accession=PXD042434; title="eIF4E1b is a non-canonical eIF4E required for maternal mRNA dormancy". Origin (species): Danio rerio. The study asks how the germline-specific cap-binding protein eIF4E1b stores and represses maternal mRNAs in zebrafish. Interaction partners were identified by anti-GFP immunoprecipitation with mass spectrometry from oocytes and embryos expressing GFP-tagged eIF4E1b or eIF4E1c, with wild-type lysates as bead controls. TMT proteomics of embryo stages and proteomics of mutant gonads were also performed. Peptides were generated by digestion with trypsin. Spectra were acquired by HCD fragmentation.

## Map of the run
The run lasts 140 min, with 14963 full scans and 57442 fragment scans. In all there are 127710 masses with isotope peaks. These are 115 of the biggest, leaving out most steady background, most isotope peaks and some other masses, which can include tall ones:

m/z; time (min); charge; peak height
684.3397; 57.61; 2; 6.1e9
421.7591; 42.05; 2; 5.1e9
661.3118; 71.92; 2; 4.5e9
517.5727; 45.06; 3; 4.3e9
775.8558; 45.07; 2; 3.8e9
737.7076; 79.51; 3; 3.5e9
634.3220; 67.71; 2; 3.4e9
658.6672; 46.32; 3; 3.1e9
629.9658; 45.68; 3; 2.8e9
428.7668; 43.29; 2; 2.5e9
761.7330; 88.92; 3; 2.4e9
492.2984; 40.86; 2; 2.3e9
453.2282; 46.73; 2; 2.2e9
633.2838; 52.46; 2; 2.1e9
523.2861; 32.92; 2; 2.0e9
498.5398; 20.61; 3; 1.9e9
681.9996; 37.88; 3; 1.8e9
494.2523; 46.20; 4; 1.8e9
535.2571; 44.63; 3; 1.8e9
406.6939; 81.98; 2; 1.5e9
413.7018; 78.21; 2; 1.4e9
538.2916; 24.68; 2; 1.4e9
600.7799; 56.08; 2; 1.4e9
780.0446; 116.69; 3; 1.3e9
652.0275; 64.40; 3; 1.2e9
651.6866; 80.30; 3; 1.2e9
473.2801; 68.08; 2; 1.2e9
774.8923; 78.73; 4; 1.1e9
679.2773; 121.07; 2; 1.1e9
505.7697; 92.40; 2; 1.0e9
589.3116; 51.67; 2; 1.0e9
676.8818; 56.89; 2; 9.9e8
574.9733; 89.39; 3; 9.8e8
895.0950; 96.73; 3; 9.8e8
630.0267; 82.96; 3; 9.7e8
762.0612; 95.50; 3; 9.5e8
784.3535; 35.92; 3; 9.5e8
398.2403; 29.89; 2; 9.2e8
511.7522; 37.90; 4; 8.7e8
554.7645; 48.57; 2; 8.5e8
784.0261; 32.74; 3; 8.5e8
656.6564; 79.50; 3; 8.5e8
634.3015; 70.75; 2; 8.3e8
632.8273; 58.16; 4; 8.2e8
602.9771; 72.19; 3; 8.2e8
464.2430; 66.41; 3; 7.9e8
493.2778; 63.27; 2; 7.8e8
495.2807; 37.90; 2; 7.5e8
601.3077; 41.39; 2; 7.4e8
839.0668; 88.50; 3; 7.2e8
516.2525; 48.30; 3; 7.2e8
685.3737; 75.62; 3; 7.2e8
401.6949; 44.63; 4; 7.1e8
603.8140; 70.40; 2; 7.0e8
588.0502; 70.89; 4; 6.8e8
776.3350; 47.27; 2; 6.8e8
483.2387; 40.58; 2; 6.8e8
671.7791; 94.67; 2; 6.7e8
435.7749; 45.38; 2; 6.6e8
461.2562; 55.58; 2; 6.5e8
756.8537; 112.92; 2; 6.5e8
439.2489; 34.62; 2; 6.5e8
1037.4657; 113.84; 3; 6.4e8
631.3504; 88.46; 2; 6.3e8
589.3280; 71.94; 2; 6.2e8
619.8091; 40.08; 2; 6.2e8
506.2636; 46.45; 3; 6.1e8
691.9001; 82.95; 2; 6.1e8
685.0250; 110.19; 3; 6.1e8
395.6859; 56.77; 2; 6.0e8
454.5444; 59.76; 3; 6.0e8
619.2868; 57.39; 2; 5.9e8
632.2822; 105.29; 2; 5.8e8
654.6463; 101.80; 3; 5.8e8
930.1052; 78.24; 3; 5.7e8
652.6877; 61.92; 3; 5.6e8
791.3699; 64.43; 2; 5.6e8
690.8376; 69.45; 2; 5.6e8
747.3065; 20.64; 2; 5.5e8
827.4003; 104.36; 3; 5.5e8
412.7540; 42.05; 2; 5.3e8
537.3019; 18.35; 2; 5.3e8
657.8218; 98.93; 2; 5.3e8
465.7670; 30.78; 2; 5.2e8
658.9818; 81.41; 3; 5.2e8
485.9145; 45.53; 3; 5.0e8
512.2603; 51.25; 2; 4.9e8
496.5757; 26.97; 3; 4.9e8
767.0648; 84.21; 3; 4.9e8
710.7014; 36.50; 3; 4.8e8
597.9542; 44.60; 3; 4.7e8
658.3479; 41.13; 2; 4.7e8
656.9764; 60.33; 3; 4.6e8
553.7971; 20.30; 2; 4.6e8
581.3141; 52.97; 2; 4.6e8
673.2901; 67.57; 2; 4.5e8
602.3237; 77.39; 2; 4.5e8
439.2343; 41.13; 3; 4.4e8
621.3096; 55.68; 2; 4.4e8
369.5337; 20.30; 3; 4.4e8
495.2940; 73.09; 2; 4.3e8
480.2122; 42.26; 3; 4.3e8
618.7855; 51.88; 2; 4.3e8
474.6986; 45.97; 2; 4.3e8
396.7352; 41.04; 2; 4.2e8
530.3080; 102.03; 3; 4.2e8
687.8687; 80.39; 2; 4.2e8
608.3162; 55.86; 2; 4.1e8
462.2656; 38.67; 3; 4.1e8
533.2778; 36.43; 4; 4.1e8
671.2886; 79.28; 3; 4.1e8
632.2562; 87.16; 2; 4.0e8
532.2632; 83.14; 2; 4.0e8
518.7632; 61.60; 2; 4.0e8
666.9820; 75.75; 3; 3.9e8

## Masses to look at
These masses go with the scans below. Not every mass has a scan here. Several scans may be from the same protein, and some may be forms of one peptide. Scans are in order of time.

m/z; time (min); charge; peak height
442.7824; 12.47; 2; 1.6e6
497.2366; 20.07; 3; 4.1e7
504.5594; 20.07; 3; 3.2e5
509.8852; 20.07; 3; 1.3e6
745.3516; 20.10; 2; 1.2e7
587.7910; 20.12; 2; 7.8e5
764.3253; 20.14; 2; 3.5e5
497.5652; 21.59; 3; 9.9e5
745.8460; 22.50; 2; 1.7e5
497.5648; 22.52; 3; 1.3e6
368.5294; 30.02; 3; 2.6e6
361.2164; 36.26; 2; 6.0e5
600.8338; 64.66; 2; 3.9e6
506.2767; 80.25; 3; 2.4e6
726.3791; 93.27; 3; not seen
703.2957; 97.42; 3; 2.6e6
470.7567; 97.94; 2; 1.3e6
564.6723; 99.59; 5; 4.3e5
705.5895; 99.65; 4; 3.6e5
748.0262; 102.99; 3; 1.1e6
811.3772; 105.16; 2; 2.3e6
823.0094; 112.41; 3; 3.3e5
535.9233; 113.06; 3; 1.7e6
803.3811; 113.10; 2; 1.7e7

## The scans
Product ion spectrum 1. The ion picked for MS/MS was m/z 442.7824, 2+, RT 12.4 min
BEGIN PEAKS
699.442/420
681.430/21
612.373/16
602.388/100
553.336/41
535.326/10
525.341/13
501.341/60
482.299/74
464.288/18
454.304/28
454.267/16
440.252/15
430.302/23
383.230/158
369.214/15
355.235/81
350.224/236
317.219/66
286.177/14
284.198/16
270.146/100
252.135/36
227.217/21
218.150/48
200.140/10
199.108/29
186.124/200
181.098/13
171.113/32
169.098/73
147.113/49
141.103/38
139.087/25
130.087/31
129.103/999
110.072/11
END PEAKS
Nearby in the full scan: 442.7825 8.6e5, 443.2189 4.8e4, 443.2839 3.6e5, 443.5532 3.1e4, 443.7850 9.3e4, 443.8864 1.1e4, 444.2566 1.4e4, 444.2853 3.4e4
Explained peaks: y1-18 (129.10), y1-17 (130.09), y1 (147.11), b2-17 (169.10), internal VA (171.11), internal PT-18 (181.10), b2 (186.12), internal PT (199.11), y2-18 (200.14), y2 (218.15), internal PTA-18 (252.14), internal PTA (270.15), internal AIV (284.20), internal TAI (286.18), y3 (317.22), y7^2+ (350.22), internal AIVA (355.24), internal PTAI (383.23), y4 (430.30), internal PTAIV (482.30), y5 (501.34), internal PTAIVA (553.34), y6 (602.39), y7-18 (681.43), y7 (699.44)
Interpretation: GKPTAIVAK
Probability: 99%
Source protein: transketolase (tktb, Q6PHI8)

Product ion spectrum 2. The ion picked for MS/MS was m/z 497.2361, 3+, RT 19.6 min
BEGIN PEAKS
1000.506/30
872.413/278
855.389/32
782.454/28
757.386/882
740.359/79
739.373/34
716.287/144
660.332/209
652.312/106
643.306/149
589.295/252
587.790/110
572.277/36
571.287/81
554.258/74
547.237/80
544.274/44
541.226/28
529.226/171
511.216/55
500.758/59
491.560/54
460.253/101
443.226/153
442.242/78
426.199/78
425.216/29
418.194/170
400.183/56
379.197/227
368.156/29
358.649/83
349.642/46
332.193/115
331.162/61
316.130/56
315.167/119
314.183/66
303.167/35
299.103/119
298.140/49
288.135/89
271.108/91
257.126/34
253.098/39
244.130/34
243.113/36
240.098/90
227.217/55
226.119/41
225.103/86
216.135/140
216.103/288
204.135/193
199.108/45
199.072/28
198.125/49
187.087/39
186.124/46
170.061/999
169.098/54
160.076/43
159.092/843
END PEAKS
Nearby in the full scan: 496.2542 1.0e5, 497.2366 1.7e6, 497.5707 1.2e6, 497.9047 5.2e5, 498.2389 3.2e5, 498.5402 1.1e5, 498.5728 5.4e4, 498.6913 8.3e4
Explained peaks: immonium W (159.09), internal PA (169.10), y2-18 (186.12), internal SK-18 (198.13), y2 (204.14), internal SK (216.14), internal KD (244.13), internal QQ (257.13), a2 (288.14), internal PAE (298.14), internal SSK (303.17), y3-18 (314.18), y3-17 (315.17), b2 (316.13), internal SKD (331.16), y3 (332.19), b6-17^2+ (358.65), y7^2+ (379.20), internal SSKD (418.19), internal PAEQ (426.20), y4-18 (442.24), y4-17 (443.23), y4 (460.25), parent-17^3+ (491.56), y9^2+ (500.76), y10^2+ (544.27), internal PAEQQ (554.26), y5-18 (571.29), y11^2+ (587.79), y5 (589.30), y6-17 (643.31), y12^2+ (652.31), y6 (660.33), b6-17 (716.29), y7-18 (739.37), y7-17 (740.36), y7 (757.39), y8-17 (855.39), y8 (872.41), y9 (1000.51)
Interpretation: WESSKDPAEQQGK
Probability: 99%
Source protein: Eukaryotic translation initiation factor 4 gamma 1a isoform X1 (eif4g1a, A0A8M3B020)

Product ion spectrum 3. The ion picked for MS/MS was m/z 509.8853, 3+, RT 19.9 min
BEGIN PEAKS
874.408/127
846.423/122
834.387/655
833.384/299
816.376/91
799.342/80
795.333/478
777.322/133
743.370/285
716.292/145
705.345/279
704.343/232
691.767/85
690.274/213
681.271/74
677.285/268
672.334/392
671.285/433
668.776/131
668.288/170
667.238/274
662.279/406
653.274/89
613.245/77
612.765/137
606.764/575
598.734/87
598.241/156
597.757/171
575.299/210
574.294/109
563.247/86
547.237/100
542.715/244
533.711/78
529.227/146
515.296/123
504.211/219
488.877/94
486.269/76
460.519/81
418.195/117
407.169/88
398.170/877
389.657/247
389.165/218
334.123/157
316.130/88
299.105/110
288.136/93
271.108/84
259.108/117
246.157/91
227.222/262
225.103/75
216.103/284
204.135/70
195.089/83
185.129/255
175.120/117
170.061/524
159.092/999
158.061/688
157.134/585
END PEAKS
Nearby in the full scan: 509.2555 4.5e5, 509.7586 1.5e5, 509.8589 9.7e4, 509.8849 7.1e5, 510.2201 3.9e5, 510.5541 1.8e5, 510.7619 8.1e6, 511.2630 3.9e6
Against scan 2, this peptide measures about 37.95 Da heavier. The peaks in common include that scan's b2 and y2. Moved by the same mass, divided by the ion's charge: that scan's y7 to 795.33, y7^2+ to 398.17, y10^2+ to 563.25, y11^2+ to 606.76, y12^2+ to 671.29.
Explained peaks: immonium W (159.09), y2 (204.14), a2 (288.14), b2 (316.13), y7-18^2+ (389.17), y7-17^2+ (389.66), y7^2+ (398.17), internal SSKD (418.20), parent-17^3+ (504.21), y10^2+ (563.25), y11-18^2+ (597.76), b10^2+ (598.73), y11^2+ (606.76), y12-18^2+ (662.28), y12^2+ (671.29), b6-17 (716.29), y7-18 (777.32), y7 (795.33)
Interpretation: WESSKDPAEQQGK plus a calcium ion in place of two protons (+37.947 Da), site not determined
Probability: 90%
Source protein: Eukaryotic translation initiation factor 4 gamma 1a isoform X1 (eif4g1a, A0A8M3B020)

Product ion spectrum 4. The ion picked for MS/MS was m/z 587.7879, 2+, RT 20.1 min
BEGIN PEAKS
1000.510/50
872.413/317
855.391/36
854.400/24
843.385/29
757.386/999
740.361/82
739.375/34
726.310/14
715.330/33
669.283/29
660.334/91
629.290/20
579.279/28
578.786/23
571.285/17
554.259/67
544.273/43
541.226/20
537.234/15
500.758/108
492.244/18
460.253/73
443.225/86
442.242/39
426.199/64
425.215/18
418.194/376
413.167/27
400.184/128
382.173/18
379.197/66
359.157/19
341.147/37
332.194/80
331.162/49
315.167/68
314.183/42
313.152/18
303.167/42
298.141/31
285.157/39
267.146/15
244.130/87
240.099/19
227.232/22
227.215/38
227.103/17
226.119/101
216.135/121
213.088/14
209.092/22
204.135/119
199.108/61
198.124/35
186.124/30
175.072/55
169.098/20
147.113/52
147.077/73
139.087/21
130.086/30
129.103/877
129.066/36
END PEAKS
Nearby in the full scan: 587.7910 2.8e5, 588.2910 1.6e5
Relative to scan 2, the neutral mass is about 315.13 Da lighter. Shared peaks include scan 2's y4, y6, y7, y7^2+, y8, y9, y9^2+ and y10^2+.
Explained peaks: y1-18 (129.10), y1-17 (130.09), a2 (147.08), y1 (147.11), internal PA (169.10), b2 (175.07), y2-18 (186.12), internal SK-18 (198.12), y2 (204.14), internal DP (213.09), internal SK (216.14), internal KD (244.13), b3-18 (285.16), internal PAE (298.14), b3 (303.17), internal SKD-18 (313.15), y3-18 (314.18), y3-17 (315.17), internal SKD (331.16), y3 (332.19), y7^2+ (379.20), b4-18 (400.18), internal DPAE (413.17), b4 (418.19), internal PAEQ (426.20), y4-18 (442.24), y4-17 (443.23), y4 (460.25), y9-17^2+ (492.24), y9^2+ (500.76), y10^2+ (544.27), internal PAEQQ (554.26), y5-18 (571.29), parent-18^2+ (578.79), parent-17^2+ (579.28), y6 (660.33), b7 (715.33), y7-18 (739.38), y7-17 (740.36), y7 (757.39), b8 (843.39), y8-18 (854.40), y8-17 (855.39), y8 (872.41), y9 (1000.51)
Interpretation: SSKDPAEQQGK
Probability: 99%
Source protein: Eukaryotic translation initiation factor 4 gamma 1a isoform X1 (eif4g1a, A0A8M3B020)

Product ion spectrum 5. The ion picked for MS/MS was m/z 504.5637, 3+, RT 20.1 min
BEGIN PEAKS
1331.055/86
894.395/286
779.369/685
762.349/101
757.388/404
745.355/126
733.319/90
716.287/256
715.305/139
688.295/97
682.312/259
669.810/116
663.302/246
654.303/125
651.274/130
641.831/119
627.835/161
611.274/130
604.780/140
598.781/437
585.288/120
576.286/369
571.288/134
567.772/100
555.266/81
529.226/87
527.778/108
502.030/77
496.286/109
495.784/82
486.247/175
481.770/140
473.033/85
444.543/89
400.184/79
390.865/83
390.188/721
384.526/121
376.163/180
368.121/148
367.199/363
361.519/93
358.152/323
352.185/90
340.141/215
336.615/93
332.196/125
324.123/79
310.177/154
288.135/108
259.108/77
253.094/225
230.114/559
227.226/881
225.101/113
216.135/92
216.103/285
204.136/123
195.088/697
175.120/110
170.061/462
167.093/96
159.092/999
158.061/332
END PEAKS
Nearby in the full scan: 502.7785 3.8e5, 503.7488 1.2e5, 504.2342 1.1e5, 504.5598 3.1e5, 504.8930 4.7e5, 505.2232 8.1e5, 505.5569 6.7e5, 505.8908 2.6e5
Against scan 2, the neutral mass is about 21.98 Da heavier. Recurring here: that scan's y2 and y3. Moved by the same mass, divided by the ion's charge: scan 2's y5 to 611.27, y6 to 682.31, y7 to 779.37, y7^2+ to 390.19, y8 to 894.40.
Explained peaks: immonium W (159.09), y2 (204.14), a2 (288.14), y3 (332.20), y7^2+ (390.19), y10^2+ (555.27), y11^2+ (598.78), y5 (611.27), y12-18^2+ (654.30), y12^2+ (663.30), y6 (682.31), b6-18 (715.31), b6-17 (716.29), b6 (733.32), y7-17 (762.35), y7 (779.37), y8 (894.40)
Interpretation: WESSKDPAEQQGK + a sodium ion in place of a proton (+21.982 Da) (site open)
Probability: 90%
Source protein: Eukaryotic translation initiation factor 4 gamma 1a isoform X1 (eif4g1a, A0A8M3B020)

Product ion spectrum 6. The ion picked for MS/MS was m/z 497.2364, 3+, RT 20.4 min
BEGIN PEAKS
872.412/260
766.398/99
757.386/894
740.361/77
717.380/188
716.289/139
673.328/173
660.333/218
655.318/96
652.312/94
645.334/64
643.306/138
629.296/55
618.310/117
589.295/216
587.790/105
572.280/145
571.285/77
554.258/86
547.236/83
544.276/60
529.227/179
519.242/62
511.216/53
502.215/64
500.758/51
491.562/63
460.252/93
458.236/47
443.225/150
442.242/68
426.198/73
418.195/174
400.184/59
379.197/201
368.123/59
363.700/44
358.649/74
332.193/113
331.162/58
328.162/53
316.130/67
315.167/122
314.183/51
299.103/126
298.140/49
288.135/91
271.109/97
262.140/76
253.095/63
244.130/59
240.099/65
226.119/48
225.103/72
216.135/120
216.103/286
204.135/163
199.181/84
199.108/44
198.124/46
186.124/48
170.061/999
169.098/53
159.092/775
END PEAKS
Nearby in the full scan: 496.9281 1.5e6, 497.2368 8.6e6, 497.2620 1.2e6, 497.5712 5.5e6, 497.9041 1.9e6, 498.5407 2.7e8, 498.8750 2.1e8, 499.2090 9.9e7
Same precursor as scan 2. Shared peaks include scan 2's y6, y7, y7^2+, y8, y9^2+, y10^2+, y11^2+ and y12^2+.
Explained peaks: immonium W (159.09), internal PA (169.10), y2-18 (186.12), internal SK-18 (198.12), y2 (204.14), internal SK (216.14), internal KD (244.13), a2 (288.14), internal PAE (298.14), y3-18 (314.18), y3-17 (315.17), b2 (316.13), internal SKD (331.16), y3 (332.19), b6-17^2+ (358.65), y7^2+ (379.20), internal SSKD (418.20), internal PAEQ (426.20), y4-18 (442.24), y4-17 (443.23), y4 (460.25), parent-17^3+ (491.56), y9^2+ (500.76), y10^2+ (544.28), internal PAEQQ (554.26), y5-18 (571.29), y11^2+ (587.79), y5 (589.30), y6-17 (643.31), y12^2+ (652.31), y6 (660.33), b6-17 (716.29), y7-17 (740.36), y7 (757.39), y8 (872.41)
Interpretation: WESSKDPAEQQGK
Probability: 99%
Source protein: Eukaryotic translation initiation factor 4 gamma 1a isoform X1 (eif4g1a, A0A8M3B020)
Likely also present: REATNTVVVQEDK/3 at m/z 496.93, with y2 (262.14), b4 (458.24), y4 (519.24), b5 (572.28), y5 (618.31), b6 (673.33), y6 (717.38)

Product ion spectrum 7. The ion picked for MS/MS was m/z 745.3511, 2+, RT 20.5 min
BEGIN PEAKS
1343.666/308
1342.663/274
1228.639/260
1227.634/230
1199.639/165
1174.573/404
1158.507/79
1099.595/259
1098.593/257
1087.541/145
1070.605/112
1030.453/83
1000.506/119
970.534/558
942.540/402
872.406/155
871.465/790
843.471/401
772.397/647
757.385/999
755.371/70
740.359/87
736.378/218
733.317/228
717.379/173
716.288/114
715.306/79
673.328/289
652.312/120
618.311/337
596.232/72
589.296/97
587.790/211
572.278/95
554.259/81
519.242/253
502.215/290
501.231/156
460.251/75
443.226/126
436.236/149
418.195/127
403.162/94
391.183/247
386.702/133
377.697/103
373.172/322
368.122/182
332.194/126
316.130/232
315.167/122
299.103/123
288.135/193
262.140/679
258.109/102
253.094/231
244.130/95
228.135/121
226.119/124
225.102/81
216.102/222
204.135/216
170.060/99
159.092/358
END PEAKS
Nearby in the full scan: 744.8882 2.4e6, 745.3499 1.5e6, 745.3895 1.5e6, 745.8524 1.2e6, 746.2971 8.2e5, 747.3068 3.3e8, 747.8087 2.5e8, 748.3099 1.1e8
The same neutral mass as scan 6, in a different charge state and at about the same time. The peaks in common include scan 6's y2, y3, y4, y5, y7, y8, y11^2+ and y12^2+.
Explained peaks: immonium W (159.09), y2 (204.14), a2 (288.14), y3-17 (315.17), b2 (316.13), y3 (332.19), b3 (403.16), internal SSKD (418.20), y4-17 (443.23), y4 (460.25), internal PAEQQ (554.26), y11^2+ (587.79), y5 (589.30), y12^2+ (652.31), b6-18 (715.31), b6-17 (716.29), b6 (733.32), y7-17 (740.36), y7 (757.39), y8 (872.41), y9 (1000.51), b9 (1030.45), y10 (1087.54), b10 (1158.51), y11 (1174.57)
Interpretation: WESSKDPAEQQGK
Probability: 99%
Source protein: Eukaryotic translation initiation factor 4 gamma 1a isoform X1 (eif4g1a, A0A8M3B020)
Likely also present: REATNTVVVQEDK/2 at m/z 744.89, with y2 (262.14), y3 (391.18), y4 (519.24), b5 (572.28), y5 (618.31), b6 (673.33), y6 (717.38), b7 (772.40), b8 (871.47), b9 (970.53), b10 (1098.59), b11 (1227.63), b12 (1342.66)

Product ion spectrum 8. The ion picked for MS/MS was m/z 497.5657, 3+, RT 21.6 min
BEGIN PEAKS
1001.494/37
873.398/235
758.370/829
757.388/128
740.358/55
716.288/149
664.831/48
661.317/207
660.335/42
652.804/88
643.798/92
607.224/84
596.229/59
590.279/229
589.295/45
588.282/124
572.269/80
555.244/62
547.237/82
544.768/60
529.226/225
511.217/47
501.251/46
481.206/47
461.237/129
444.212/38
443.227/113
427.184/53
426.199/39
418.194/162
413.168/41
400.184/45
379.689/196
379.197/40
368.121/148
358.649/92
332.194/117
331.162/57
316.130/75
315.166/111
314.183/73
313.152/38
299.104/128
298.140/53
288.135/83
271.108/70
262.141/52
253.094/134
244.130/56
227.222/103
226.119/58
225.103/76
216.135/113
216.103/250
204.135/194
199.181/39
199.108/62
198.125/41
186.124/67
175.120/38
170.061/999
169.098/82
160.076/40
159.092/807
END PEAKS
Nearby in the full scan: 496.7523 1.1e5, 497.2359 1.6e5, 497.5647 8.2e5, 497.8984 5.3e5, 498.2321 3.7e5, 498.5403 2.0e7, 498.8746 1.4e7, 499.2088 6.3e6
Against scan 7, the neutral mass is about 0.99 Da heavier. Shared peaks include scan 7's b2, y2 and y3. Shifted by that mass: that scan's y4 to 461.24, y5 to 590.28, y7 to 758.37, y8 to 873.40, y9 to 1001.49.
Explained peaks: immonium W (159.09), internal PA (169.10), y2-18 (186.12), internal SK-18 (198.13), y2 (204.14), internal SK (216.14), internal KD (244.13), a2 (288.14), internal PAE (298.14), y3-18 (314.18), y3-17 (315.17), b2 (316.13), y6^2+ (331.16), y3 (332.19), b6-17^2+ (358.65), y7^2+ (379.69), internal DPAE (413.17), internal SSKD (418.19), internal PAEQ[Deamidated] (427.18), y4-18 (443.23), y4-17 (444.21), y4 (461.24), y9^2+ (501.25), y10^2+ (544.77), internal PAEQ[Deamidated]Q (555.24), y5-18 (572.27), y11^2+ (588.28), y5 (590.28), y12-18^2+ (643.80), y12^2+ (652.80), y6 (661.32), b6-17 (716.29), y7-18 (740.36), y7 (758.37), y8 (873.40), y9 (1001.49)
Interpretation: WESSKDPAEQ[Deamidated]QGK
Probability: 98%
Source protein: Eukaryotic translation initiation factor 4 gamma 1a isoform X1 (eif4g1a, A0A8M3B020)

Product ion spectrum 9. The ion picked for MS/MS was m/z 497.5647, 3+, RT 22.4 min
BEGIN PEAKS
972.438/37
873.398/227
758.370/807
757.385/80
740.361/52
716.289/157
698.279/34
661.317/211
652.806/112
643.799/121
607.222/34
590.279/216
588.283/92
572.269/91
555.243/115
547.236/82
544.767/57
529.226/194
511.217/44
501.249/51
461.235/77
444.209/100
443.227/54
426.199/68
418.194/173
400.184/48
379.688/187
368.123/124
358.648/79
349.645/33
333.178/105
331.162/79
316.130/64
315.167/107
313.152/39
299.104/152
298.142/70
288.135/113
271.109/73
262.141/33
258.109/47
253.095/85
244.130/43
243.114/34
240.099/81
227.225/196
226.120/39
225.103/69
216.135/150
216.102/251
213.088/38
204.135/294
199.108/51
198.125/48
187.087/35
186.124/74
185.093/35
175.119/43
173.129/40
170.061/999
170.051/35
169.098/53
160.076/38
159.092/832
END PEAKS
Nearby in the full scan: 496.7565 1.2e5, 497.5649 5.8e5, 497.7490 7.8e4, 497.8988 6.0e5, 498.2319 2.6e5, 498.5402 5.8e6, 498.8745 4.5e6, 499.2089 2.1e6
The same precursor as scan 8. A modification may sit on another residue here, which would move the fragments between the two sites. Shared peaks include scan 8's y6^2+, y7, y7^2+, y8, y9^2+, y10^2+, y11^2+ and y12^2+.
Explained peaks: immonium W (159.09), internal PA (169.10), internal DP-28 (185.09), y2-18 (186.12), internal SK-18 (198.13), y2 (204.14), internal DP (213.09), internal SK (216.14), internal EQ-18 (240.10), internal KD (244.13), internal EQ (258.11), a2 (288.14), internal PAE (298.14), y3-18 (315.17), b2 (316.13), y6^2+ (331.16), y3 (333.18), b6-17^2+ (358.65), y7^2+ (379.69), internal SSKD (418.19), internal PAEQ (426.20), y4-18 (443.23), y4-17 (444.21), y4 (461.24), y9^2+ (501.25), y10^2+ (544.77), internal PAEQQ[Deamidated] (555.24), y5-18 (572.27), y11^2+ (588.28), y5 (590.28), y12-18^2+ (643.80), y12^2+ (652.81), y6 (661.32), b6-17 (716.29), y7-18 (740.36), y7 (758.37), y8 (873.40)
Interpretation: WESSKDPAEQQ[Deamidated]GK
Probability: 95%
Source protein: Eukaryotic translation initiation factor 4 gamma 1a isoform X1 (eif4g1a, A0A8M3B020)

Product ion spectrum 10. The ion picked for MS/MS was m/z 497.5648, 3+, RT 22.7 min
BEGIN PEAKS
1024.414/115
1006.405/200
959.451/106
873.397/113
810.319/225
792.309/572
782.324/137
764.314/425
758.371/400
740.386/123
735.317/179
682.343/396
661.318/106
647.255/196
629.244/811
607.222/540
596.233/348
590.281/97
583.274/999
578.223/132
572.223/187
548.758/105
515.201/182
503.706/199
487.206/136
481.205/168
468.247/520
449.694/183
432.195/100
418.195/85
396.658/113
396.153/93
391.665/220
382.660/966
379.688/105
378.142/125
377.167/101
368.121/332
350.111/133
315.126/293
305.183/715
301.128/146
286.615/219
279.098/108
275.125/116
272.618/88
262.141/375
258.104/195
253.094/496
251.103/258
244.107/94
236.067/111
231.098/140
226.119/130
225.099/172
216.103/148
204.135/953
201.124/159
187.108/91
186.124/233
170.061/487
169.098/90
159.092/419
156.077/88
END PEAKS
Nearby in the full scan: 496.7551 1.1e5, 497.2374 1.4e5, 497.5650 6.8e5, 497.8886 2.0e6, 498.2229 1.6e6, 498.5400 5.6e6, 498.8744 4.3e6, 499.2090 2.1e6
Same precursor as scan 9 and at about the same time. Shared peaks include that scan's y2, y5, y6, y7, y7^2+ and y8.
Explained peaks: immonium W (159.09), y2-18 (186.12), y2-17 (187.11), y2 (204.14), y7^2+ (379.69), y5 (590.28), y6 (661.32), y7 (758.37), y8 (873.40)
Interpretation: WESSKDPAEQQ[Deamidated]GK
Probability: 50%
Runners-up: WESSKDPAEQ[Deamidated]QGK - 30%; anything else - 20%
Source protein: Eukaryotic translation initiation factor 4 gamma 1a isoform X1 (eif4g1a, A0A8M3B020), if the peptide is right

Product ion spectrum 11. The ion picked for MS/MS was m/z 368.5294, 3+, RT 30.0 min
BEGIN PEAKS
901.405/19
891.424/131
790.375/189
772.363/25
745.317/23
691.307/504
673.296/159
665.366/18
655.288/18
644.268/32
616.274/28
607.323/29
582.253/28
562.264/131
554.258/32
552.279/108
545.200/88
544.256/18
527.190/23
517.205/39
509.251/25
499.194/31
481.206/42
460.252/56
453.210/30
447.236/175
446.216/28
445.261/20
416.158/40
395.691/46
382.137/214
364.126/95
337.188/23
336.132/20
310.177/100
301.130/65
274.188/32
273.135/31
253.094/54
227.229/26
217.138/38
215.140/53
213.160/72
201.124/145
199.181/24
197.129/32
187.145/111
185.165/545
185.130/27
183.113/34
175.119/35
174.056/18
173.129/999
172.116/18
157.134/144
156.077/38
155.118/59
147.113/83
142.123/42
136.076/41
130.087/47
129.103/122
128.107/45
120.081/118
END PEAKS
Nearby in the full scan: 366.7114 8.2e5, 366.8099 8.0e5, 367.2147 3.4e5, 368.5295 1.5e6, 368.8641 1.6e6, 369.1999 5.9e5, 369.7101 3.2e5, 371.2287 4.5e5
Explained peaks: y1-18 (129.10), y1-17 (130.09), immonium Y (136.08), y1 (147.11), internal TV-28 (173.13), internal TV-18 (183.11), a2 (185.17), internal IT-28 (187.15), internal IT-18 (197.13), internal TV (201.12), b2 (213.16), internal IT (215.14), internal DH (253.09), internal HY-28 (273.14), internal HY (301.13), y2 (310.18), internal EDH-18 (364.13), internal EDH (382.14), y6^2+ (395.69), internal DHY (416.16), y7^2+ (446.22), y3 (447.24), internal VEDH (481.21), y4-18 (544.26), internal EDHY (545.20), y4 (562.26), y5-18 (673.30), y5 (691.31), y6-18 (772.36), y6 (790.38), y7 (891.42)
Interpretation: VITVEDHYK
Probability: 99%
Source protein: transketolase (tktb, Q6PHI8)

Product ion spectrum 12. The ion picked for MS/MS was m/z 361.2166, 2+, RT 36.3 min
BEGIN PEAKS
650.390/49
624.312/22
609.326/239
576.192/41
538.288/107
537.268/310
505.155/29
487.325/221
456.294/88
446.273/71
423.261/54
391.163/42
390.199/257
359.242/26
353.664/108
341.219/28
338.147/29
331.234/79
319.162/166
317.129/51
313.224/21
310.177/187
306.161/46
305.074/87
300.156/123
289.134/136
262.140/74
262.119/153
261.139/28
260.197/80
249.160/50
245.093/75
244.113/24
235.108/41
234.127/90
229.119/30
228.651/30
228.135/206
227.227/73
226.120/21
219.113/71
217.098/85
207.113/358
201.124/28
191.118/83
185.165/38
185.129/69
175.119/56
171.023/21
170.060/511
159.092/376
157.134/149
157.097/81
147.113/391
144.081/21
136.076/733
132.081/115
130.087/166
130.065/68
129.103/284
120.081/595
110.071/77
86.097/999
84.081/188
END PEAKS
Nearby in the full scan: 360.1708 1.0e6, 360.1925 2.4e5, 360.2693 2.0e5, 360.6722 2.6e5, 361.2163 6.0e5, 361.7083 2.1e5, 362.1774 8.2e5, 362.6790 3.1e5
Explained peaks: immonium K-17 (84.08), immonium L/I (86.10), y1-18 (129.10), y1-17 (130.09), immonium Y (136.08), y1 (147.11), a2 (207.11), b2-18 (217.10), internal GVA (228.14), b2 (235.11), y2 (260.20), y3-18 (313.22), y3 (331.23), internal GVAL (341.22), y5 (487.33), y6 (650.39)
Interpretation: AYGVALK
Probability: 95%
Source protein: transketolase (tktb, Q6PHI8)

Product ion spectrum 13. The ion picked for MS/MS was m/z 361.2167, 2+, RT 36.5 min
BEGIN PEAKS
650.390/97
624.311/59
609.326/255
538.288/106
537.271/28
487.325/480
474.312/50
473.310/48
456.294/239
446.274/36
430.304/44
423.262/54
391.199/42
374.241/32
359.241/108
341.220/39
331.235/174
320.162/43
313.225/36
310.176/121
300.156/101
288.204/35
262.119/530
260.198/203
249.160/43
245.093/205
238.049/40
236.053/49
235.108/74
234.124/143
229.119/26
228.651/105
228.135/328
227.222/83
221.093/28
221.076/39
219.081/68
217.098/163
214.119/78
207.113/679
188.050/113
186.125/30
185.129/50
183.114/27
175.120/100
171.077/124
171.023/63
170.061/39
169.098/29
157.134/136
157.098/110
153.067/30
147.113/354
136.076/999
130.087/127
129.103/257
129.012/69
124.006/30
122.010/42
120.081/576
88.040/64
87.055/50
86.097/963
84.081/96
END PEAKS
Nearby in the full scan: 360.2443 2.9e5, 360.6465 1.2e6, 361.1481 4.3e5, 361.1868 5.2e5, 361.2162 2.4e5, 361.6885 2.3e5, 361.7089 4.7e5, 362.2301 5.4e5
Same precursor as scan 12 and at about the same time. The peaks in common include scan 12's b2, y1, y2, y3, y5 and y6.
Explained peaks: immonium K-17 (84.08), immonium L/I (86.10), y1-18 (129.10), y1-17 (130.09), immonium Y (136.08), y1 (147.11), internal GV (157.10), internal AL-28 (157.13), internal AL (185.13), a2 (207.11), b2-18 (217.10), internal YG (221.09), internal GVA (228.14), b2 (235.11), y2 (260.20), y3-18 (313.23), internal YGV (320.16), y3 (331.24), internal GVAL (341.22), b4 (391.20), y4 (430.30), y5 (487.33), y6 (650.39)
Interpretation: AYGVALK
Probability: 99%
Source protein: transketolase (tktb, Q6PHI8)

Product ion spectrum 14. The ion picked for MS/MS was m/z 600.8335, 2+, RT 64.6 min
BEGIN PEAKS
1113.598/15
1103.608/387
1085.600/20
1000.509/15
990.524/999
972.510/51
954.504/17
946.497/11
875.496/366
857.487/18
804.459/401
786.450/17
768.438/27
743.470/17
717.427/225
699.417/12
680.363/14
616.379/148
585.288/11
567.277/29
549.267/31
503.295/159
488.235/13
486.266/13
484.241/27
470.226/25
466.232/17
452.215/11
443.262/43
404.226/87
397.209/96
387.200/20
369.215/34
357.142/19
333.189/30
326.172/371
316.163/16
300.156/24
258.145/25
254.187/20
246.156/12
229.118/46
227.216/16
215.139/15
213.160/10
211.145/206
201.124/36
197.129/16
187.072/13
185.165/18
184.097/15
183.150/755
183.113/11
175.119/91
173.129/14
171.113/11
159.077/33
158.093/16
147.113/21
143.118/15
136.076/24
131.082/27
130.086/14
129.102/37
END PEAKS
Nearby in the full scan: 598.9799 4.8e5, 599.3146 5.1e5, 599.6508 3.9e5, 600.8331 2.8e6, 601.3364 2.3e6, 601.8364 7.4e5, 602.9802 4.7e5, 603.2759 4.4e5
Explained peaks: internal AS-28 (131.08), internal VA-28 (143.12), y1-17 (158.09), internal AS (159.08), internal VA (171.11), y1 (175.12), a2 (183.15), internal IV-28 (185.17), internal DA (187.07), internal TI-18 (197.13), internal LD-28 (201.12), b2 (211.15), internal IV (213.16), internal TI (215.14), internal LD (229.12), y2 (246.16), internal VAS (258.15), internal LDA (300.16), y3-17 (316.16), b3 (326.17), y3 (333.19), a4 (369.22), y4-17 (387.20), b4 (397.21), y4 (404.23), b5-18 (466.23), b5 (484.24), y5-17 (486.27), y5 (503.30), b6-18 (567.28), b6 (585.29), y6 (616.38), b7-18 (680.36), y7-18 (699.42), y7 (717.43), y8-18 (786.45), y8 (804.46), y9-18 (857.49), y9 (875.50), y10-18 (972.51), y10 (990.52), y11-18 (1085.60), y11 (1103.61)
Interpretation: PLDASTIVASAR
Probability: 99%
Source protein: transketolase (tktb, Q6PHI8)

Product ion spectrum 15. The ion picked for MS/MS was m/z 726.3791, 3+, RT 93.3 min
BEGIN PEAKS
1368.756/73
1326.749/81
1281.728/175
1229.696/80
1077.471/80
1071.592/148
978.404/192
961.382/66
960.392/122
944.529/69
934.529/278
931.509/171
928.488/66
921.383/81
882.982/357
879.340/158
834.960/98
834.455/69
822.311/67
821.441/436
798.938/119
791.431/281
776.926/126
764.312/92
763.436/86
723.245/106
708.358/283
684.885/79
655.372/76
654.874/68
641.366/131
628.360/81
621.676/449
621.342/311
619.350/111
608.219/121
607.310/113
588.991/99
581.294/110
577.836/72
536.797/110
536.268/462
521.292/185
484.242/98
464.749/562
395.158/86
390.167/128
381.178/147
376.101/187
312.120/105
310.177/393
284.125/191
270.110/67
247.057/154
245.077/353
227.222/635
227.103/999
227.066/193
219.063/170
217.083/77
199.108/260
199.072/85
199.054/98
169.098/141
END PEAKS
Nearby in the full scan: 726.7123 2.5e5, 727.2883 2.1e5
Explained peaks: a2 (217.08), b2-18 (227.07), b2 (245.08), internal DAP (284.13), y2 (310.18), internal DAPP (381.18), internal PEY (390.17), b4-18 (395.16), internal PADLS (484.24), y4 (536.27), internal PPADLS (581.29), y5 (607.31), y17^3+ (621.34), y17^3+ isotope (621.68), y11^2+ (641.37), y12^2+ (684.89), y6 (708.36), y14^2+ (798.94), y7 (821.44), y15^2+ (834.46), y15^2+ isotope (834.96), y16^2+ (882.98), y17^2+ (931.51), y8 (934.53), y9 (1071.59), y11 (1281.73), y12 (1368.76)
Interpretation: EDAPPADLSPIHLLTAPEYK
Probability: 99%
Source protein: transketolase (tktb, Q6PHI8)

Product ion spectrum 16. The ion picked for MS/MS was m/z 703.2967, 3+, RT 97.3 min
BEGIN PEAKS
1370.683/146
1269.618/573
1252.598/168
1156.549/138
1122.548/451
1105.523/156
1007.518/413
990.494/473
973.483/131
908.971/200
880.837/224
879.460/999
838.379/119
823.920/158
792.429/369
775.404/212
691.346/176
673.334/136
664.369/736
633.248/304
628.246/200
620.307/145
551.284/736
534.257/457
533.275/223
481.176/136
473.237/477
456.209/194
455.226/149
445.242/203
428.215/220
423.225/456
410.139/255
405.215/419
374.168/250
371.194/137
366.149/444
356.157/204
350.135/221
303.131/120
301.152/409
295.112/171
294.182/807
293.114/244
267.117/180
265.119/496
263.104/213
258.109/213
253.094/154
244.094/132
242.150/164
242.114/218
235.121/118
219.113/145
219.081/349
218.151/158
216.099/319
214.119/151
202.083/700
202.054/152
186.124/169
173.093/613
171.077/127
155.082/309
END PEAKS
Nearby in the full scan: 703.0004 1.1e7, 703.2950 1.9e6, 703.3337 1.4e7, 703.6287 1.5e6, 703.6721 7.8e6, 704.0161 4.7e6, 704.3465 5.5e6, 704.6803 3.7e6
Explained peaks: none made
Interpretation: unidentified
Some peaks fit a peptide that may have been co-isolated: ATSNVFAM[Oxidation]FDQSQIQEFK/3 at m/z 703.00, with b2 (173.09), y2 (294.18), b4 (374.17), y3 (423.23), b5 (473.24), y4 (551.28), b6 (620.31), y5 (664.37), b7 (691.35), y6 (792.43), b8 (838.38), y7 (879.46), y8 (1007.52), y9 (1122.55), y10 (1269.62)

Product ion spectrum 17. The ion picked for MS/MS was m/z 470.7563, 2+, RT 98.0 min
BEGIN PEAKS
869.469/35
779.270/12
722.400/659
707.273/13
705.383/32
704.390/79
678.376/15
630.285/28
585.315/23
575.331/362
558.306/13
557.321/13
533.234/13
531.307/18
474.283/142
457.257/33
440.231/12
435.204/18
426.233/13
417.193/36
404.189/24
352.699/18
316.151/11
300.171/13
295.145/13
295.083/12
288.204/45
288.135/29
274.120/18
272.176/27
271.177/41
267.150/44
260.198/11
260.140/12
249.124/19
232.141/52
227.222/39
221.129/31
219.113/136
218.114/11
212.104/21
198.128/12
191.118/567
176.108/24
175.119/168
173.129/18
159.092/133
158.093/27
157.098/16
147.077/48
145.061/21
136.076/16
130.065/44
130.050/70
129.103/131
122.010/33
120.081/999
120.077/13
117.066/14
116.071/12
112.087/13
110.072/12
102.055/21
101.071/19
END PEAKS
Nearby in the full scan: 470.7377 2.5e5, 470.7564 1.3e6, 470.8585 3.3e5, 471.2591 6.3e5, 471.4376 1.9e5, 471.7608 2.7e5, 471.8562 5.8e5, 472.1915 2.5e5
Explained peaks: immonium R-17 (112.09), immonium F (120.08), y1-17 (158.09), immonium W (159.09), y1 (175.12), a2 (191.12), b2 (219.11), internal FT-28 (221.13), internal FT (249.12), internal TW-28 (260.14), internal FF-28 (267.15), y2-17 (271.18), internal WL-28 (272.18), internal TW (288.14), y2 (288.20), internal FF (295.15), internal WL (300.17), y5-18^2+ (352.70), internal FTW-18 (417.19), y6-18^2+ (426.23), internal FTW (435.20), y3-17 (457.26), y3 (474.28), y4-18 (557.32), y4-17 (558.31), y4 (575.33), y5-18 (704.39), y5 (722.40), y6 (869.47)
Interpretation: AFFTWLR
Probability: 99%
Source protein: Eukaryotic translation initiation factor 4 gamma 1a isoform X1 (eif4g1a, A0A8M3B020)

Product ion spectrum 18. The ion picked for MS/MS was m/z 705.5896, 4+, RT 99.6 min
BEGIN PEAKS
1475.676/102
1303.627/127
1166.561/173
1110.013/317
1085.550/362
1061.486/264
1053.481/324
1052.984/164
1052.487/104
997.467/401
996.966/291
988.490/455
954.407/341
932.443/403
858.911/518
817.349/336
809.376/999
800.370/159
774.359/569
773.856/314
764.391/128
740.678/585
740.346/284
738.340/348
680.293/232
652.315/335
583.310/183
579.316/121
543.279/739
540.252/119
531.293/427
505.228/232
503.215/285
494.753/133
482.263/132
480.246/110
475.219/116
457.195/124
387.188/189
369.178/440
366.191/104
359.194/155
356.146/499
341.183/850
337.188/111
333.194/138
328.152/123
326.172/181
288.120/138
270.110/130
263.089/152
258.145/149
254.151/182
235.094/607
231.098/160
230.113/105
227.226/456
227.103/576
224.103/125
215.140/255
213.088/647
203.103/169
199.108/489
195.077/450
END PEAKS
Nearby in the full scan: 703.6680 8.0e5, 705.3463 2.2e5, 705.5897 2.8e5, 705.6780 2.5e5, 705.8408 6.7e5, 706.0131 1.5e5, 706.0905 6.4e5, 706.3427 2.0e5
Explained peaks: internal TP (199.11), a2 (203.10), b2-18 (213.09), internal IT (215.14), internal PE (227.10), b2 (231.10), internal TGV (258.15), b3-18 (270.11), b3 (288.12), internal TPE (328.15), y2 (333.19), internal PEE (356.15), a4 (359.19), b4-18 (369.18), b4 (387.19), internal TPEE (457.20), b5-18 (482.26), internal PEEF (503.22), internal EEFV (505.23), y4 (531.29), b6-18 (583.31), y10^2+ (652.32), y5 (680.29), y12^2+ (738.34), y19^3+ (740.35), y19^3+ isotope (740.68), y13^2+ (773.86), y13^2+ isotope (774.36), y14-18^2+ (800.37), y14^2+ (809.38), y6 (817.35), y15^2+ (858.91), y16^2+ (932.44), y7 (954.41), y17^2+ (996.97), y17^2+ isotope (997.47), y18-18^2+ (1052.49), y18-17^2+ (1052.98), y8 (1053.48), y18^2+ (1061.49), y19^2+ (1110.01), y9 (1166.56), y10 (1303.63), y12 (1475.68)
Interpretation: ETGVITPEEFVAAGDHLVHHC[+45.9877]PTWK
Probability: 90%
Source protein: Ubiquitin-like-conjugating enzyme ATG3 (atg3, Q6PFS7)

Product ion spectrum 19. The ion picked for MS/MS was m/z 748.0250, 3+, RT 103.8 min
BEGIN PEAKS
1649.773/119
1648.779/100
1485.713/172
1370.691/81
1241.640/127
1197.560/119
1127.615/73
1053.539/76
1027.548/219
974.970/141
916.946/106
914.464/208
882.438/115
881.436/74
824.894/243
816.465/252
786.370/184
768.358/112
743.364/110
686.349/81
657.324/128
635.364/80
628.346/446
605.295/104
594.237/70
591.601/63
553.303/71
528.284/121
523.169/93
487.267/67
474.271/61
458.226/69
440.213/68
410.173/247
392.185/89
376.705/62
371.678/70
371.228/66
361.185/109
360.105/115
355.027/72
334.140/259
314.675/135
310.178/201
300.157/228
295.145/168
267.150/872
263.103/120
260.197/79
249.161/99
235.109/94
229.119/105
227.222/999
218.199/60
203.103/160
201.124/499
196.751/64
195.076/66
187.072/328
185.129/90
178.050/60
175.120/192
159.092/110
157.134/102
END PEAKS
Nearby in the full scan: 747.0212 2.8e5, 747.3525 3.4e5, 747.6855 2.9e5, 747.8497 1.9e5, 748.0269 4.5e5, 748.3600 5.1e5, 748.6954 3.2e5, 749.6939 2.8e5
Explained peaks: a2 (267.15), b2 (295.15), internal DAL (300.16), y2 (310.18), internal FDA (334.14), internal DED (360.11), internal IKE (371.23), internal LYD (392.19), b3 (410.17), internal KEEA (458.23), internal YDED (523.17), y4 (528.28), y5 (657.32), y12^2+ (743.36), y6-18 (768.36), y6 (786.37), y13^2+ (824.89), y14^2+ (881.44), y7 (914.46), y15^2+ (916.95), y8 (1027.55), y10 (1241.64), y11 (1370.69), y12 (1485.71), y13 (1648.78), y13 isotope (1649.77)
Interpretation: FFDALYDEDVIKEEAFYK
Probability: 99%
Source protein: Eukaryotic translation initiation factor 4 gamma 1a isoform X1 (eif4g1a, A0A8M3B020)

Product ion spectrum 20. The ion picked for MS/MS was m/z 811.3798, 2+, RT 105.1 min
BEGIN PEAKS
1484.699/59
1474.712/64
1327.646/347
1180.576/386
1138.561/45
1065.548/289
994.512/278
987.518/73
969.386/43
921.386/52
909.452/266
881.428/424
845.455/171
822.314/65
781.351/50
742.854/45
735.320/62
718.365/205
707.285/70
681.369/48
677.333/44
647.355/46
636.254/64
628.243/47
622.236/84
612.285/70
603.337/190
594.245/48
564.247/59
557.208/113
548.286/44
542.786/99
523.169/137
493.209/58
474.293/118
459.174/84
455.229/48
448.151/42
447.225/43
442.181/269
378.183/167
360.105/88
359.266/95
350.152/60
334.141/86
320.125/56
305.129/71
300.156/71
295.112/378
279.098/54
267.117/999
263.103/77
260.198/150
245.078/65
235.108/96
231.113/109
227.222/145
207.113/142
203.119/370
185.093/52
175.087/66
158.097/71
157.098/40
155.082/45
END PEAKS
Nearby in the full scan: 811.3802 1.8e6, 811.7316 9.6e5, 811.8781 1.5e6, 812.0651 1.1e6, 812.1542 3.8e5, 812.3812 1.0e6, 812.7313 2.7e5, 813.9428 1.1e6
Explained peaks: b2-64 (231.11), internal DE (245.08), y2 (260.20), internal FD (263.10), a2 (267.12), internal YD (279.10), b2 (295.11), internal DAL (300.16), internal FDA (334.14), y3 (359.27), internal DED (360.11), b3-64 (378.18), b3 (442.18), internal FDAL (447.23), internal DEDV (459.17), y4 (474.29), b4-64 (493.21), internal YDED (523.17), b4 (557.21), b5-64 (564.25), y5 (603.34), b5 (628.24), b6-64 (677.33), y6 (718.37), y7 (881.43), y8 (994.51), y9 (1065.55), y10 (1180.58), y11 (1327.65), y12 (1474.71)
Interpretation: M[Oxidation]FFDALYDEDVIK
Probability: 99%
Source protein: Eukaryotic translation initiation factor 4 gamma 1a isoform X1 (eif4g1a, A0A8M3B020)
Likely also present: SFDFGNISSLQVTQPTVGM[Oxidation]NFK/3 at m/z 811.73, with b2 (235.11), y5 (612.29), b7 (781.35), y8 (909.45), y10 (1138.56)

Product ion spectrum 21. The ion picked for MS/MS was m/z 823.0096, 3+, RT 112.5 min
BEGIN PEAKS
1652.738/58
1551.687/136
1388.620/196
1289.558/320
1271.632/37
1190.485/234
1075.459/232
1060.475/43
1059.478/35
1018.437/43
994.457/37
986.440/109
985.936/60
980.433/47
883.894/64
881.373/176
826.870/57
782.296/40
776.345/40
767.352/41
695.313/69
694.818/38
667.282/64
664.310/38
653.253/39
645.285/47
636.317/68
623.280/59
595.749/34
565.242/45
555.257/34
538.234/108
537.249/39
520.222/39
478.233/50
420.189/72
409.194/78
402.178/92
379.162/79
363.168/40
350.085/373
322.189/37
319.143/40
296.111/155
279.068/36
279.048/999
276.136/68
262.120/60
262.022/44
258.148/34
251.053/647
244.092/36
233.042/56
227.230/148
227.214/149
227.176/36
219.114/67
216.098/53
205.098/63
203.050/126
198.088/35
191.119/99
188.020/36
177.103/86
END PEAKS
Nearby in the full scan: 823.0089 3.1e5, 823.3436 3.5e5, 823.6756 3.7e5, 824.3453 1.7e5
Explained peaks: internal AF-28 (191.12), internal NT-18 (198.09), y3^2+ (205.10), internal NT (216.10), internal AF (219.11), a2 (251.05), internal FN (262.12), internal AFG (276.14), b2 (279.05), y2 (296.11), internal GFN (319.14), b3 (350.09), internal FNT (363.17), internal NTY (379.16), y3 (409.19), internal GFNT (420.19), internal NTYV (478.23), y4-18 (520.22), y4 (538.23), y10^2+ (595.75), y11^2+ (645.29), y5 (667.28), y12^2+ (694.82), y13^2+ (776.35), y14^2+ (826.87), y7 (881.37), y15^2+ (883.89), y17^2+ (985.94), y17^2+ isotope (986.44), y8 (1018.44), y18^2+ (1059.48), y9 (1075.46), y10 (1190.49), y11 (1289.56), y12 (1388.62), y13 (1551.69), y14 (1652.74)
Interpretation: C[+45.9877]EAFGFNTYVVDGHDVEELC[+45.9877]K
Probability: 90%
Source protein: transketolase (tktb, Q6PHI8)

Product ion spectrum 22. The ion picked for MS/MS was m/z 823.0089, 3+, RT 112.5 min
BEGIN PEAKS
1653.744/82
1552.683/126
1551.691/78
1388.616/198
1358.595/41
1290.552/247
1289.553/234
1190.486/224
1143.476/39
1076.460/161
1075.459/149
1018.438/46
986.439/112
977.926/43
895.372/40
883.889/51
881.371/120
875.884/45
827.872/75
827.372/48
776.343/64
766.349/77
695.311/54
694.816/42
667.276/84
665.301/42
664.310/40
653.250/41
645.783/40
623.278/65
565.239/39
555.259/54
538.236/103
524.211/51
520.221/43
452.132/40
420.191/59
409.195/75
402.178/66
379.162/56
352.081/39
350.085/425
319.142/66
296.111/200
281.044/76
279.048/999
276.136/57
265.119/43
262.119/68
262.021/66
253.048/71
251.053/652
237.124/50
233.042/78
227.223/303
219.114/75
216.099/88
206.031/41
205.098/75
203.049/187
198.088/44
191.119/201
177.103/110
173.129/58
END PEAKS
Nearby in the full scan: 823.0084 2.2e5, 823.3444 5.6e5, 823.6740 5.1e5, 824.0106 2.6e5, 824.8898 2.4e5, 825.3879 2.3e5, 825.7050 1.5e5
Same precursor as scan 21 and at about the same time. Recurring here: scan 21's y9, y10, y11, y12, y12^2+, y13, y13^2+ and y15^2+.
Explained peaks: internal AF-28 (191.12), internal NT-18 (198.09), y3^2+ (205.10), internal NT (216.10), internal AF (219.11), internal TY-28 (237.12), a2 (251.05), internal FN (262.12), internal TY (265.12), internal AFG (276.14), b2 (279.05), y2 (296.11), internal GFN (319.14), b3 (350.09), internal NTY (379.16), y3 (409.20), internal GFNT (420.19), y4-18 (520.22), y4 (538.24), y5 (667.28), y12^2+ (694.82), y6 (766.35), y13^2+ (776.34), y7 (881.37), y15^2+ (883.89), y8 (1018.44), y9 (1075.46), y9 isotope (1076.46), y10 (1190.49), y11 (1289.55), y11 isotope (1290.55), y12 (1388.62), y13 (1551.69), y13 isotope (1552.68)
Interpretation: C[+45.9877]EAFGFNTYVVDGHDVEELC[+45.9877]K
Probability: 90%
Source protein: transketolase (tktb, Q6PHI8)

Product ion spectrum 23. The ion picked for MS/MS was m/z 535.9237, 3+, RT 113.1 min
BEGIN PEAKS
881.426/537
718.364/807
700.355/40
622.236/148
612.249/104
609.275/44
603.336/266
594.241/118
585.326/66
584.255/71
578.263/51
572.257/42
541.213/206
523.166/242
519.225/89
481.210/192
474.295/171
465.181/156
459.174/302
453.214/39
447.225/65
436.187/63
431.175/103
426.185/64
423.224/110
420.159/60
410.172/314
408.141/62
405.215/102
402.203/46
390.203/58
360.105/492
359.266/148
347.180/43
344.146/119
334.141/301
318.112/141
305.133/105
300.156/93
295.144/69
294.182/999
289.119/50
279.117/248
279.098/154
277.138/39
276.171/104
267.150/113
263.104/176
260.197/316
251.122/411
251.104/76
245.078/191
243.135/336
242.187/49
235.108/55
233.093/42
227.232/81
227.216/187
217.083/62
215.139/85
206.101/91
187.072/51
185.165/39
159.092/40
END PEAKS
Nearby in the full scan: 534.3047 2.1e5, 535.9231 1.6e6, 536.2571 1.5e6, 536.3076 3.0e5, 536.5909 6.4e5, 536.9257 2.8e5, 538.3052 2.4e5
Compared with scan 20, the neutral mass is about 16.00 Da lighter. Shared peaks include that scan's y2, y3, y4, y5, y6 and y7. Shifted by that mass: scan 20's b2 to 279.12, b3 to 426.19, b4 to 541.21, b5 to 612.25.
Explained peaks: y2-18 (242.19), a2 (251.12), y2 (260.20), b2 (279.12), internal DAL (300.16), internal FDA (334.14), internal EDV (344.15), y3 (359.27), internal DED (360.11), internal YDE (408.14), internal FFD (410.17), b3 (426.19), internal FDAL (447.23), internal DEDV (459.17), y4 (474.30), internal FFDA (481.21), internal YDED (523.17), b4 (541.21), a5 (584.26), y5-18 (585.33), b5-18 (594.24), y5 (603.34), b5 (612.25), y6-18 (700.36), y6 (718.36), y7 (881.43)
Interpretation: MFFDALYDEDVIK
Probability: 99%
Source protein: Eukaryotic translation initiation factor 4 gamma 1a isoform X1 (eif4g1a, A0A8M3B020)

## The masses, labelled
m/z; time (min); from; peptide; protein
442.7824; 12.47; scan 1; GKPTAIVAK; tktb
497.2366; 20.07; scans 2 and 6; WESSKDPAEQQGK; eif4g1a
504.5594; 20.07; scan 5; WESSKDPAEQQGK, carrying a sodium ion in place of a proton (+21.982 Da) at an undetermined site; eif4g1a
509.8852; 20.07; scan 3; WESSKDPAEQQGK, carrying a calcium ion in place of two protons (+37.947 Da) at an undetermined site; eif4g1a
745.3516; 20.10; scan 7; WESSKDPAEQQGK; eif4g1a
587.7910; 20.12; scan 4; SSKDPAEQQGK; eif4g1a
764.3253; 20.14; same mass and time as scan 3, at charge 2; WESSKDPAEQQGK and a calcium ion in place of two protons (+37.947 Da), position not fixed by the fragments; eif4g1a
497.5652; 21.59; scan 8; WESSKDPAEQ[Deamidated]QGK; eif4g1a
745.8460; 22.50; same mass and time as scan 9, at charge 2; WESSKDPAEQQ[Deamidated]GK; eif4g1a
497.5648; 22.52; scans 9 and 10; WESSKDPAEQQ[Deamidated]GK; eif4g1a
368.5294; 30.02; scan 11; VITVEDHYK; tktb
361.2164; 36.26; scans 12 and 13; AYGVALK; tktb
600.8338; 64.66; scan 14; PLDASTIVASAR; tktb
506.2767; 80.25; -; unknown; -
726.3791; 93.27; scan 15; EDAPPADLSPIHLLTAPEYK; tktb
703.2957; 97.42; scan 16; unknown; -
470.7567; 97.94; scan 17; AFFTWLR; eif4g1a
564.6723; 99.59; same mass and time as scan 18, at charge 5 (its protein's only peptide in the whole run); ETGVITPEEFVAAGDHLVHHC[+45.9877]PTWK; atg3 (rests on one peptide)
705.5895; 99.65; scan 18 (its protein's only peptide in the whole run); ETGVITPEEFVAAGDHLVHHC[+45.9877]PTWK; atg3 (rests on one peptide)
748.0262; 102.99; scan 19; FFDALYDEDVIKEEAFYK; eif4g1a
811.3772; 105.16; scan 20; M[Oxidation]FFDALYDEDVIK; eif4g1a
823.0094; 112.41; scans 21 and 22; C[+45.9877]EAFGFNTYVVDGHDVEELC[+45.9877]K; tktb
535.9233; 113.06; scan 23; MFFDALYDEDVIK; eif4g1a
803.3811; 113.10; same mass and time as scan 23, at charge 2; MFFDALYDEDVIK; eif4g1a

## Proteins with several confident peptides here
- Scans 1, 11, 12, 13, 14, 15, 21 and 22: 6 peptides of transketolase (tktb, Q6PHI8). These scans cover residues 205-225, 235-243, 294-313, 323-329, 542-553 and 559-567 of its 625 residues.
- Scans 2, 3, 4, 5, 6, 7, 8, 9, 17, 19, 20 and 23: 5 peptides of Eukaryotic translation initiation factor 4 gamma 1a isoform X1 (eif4g1a, A0A8M3B020). These scans cover residues 1585-1616 and 1625-1631 of its 1640 residues. Scan 10 may belong here too.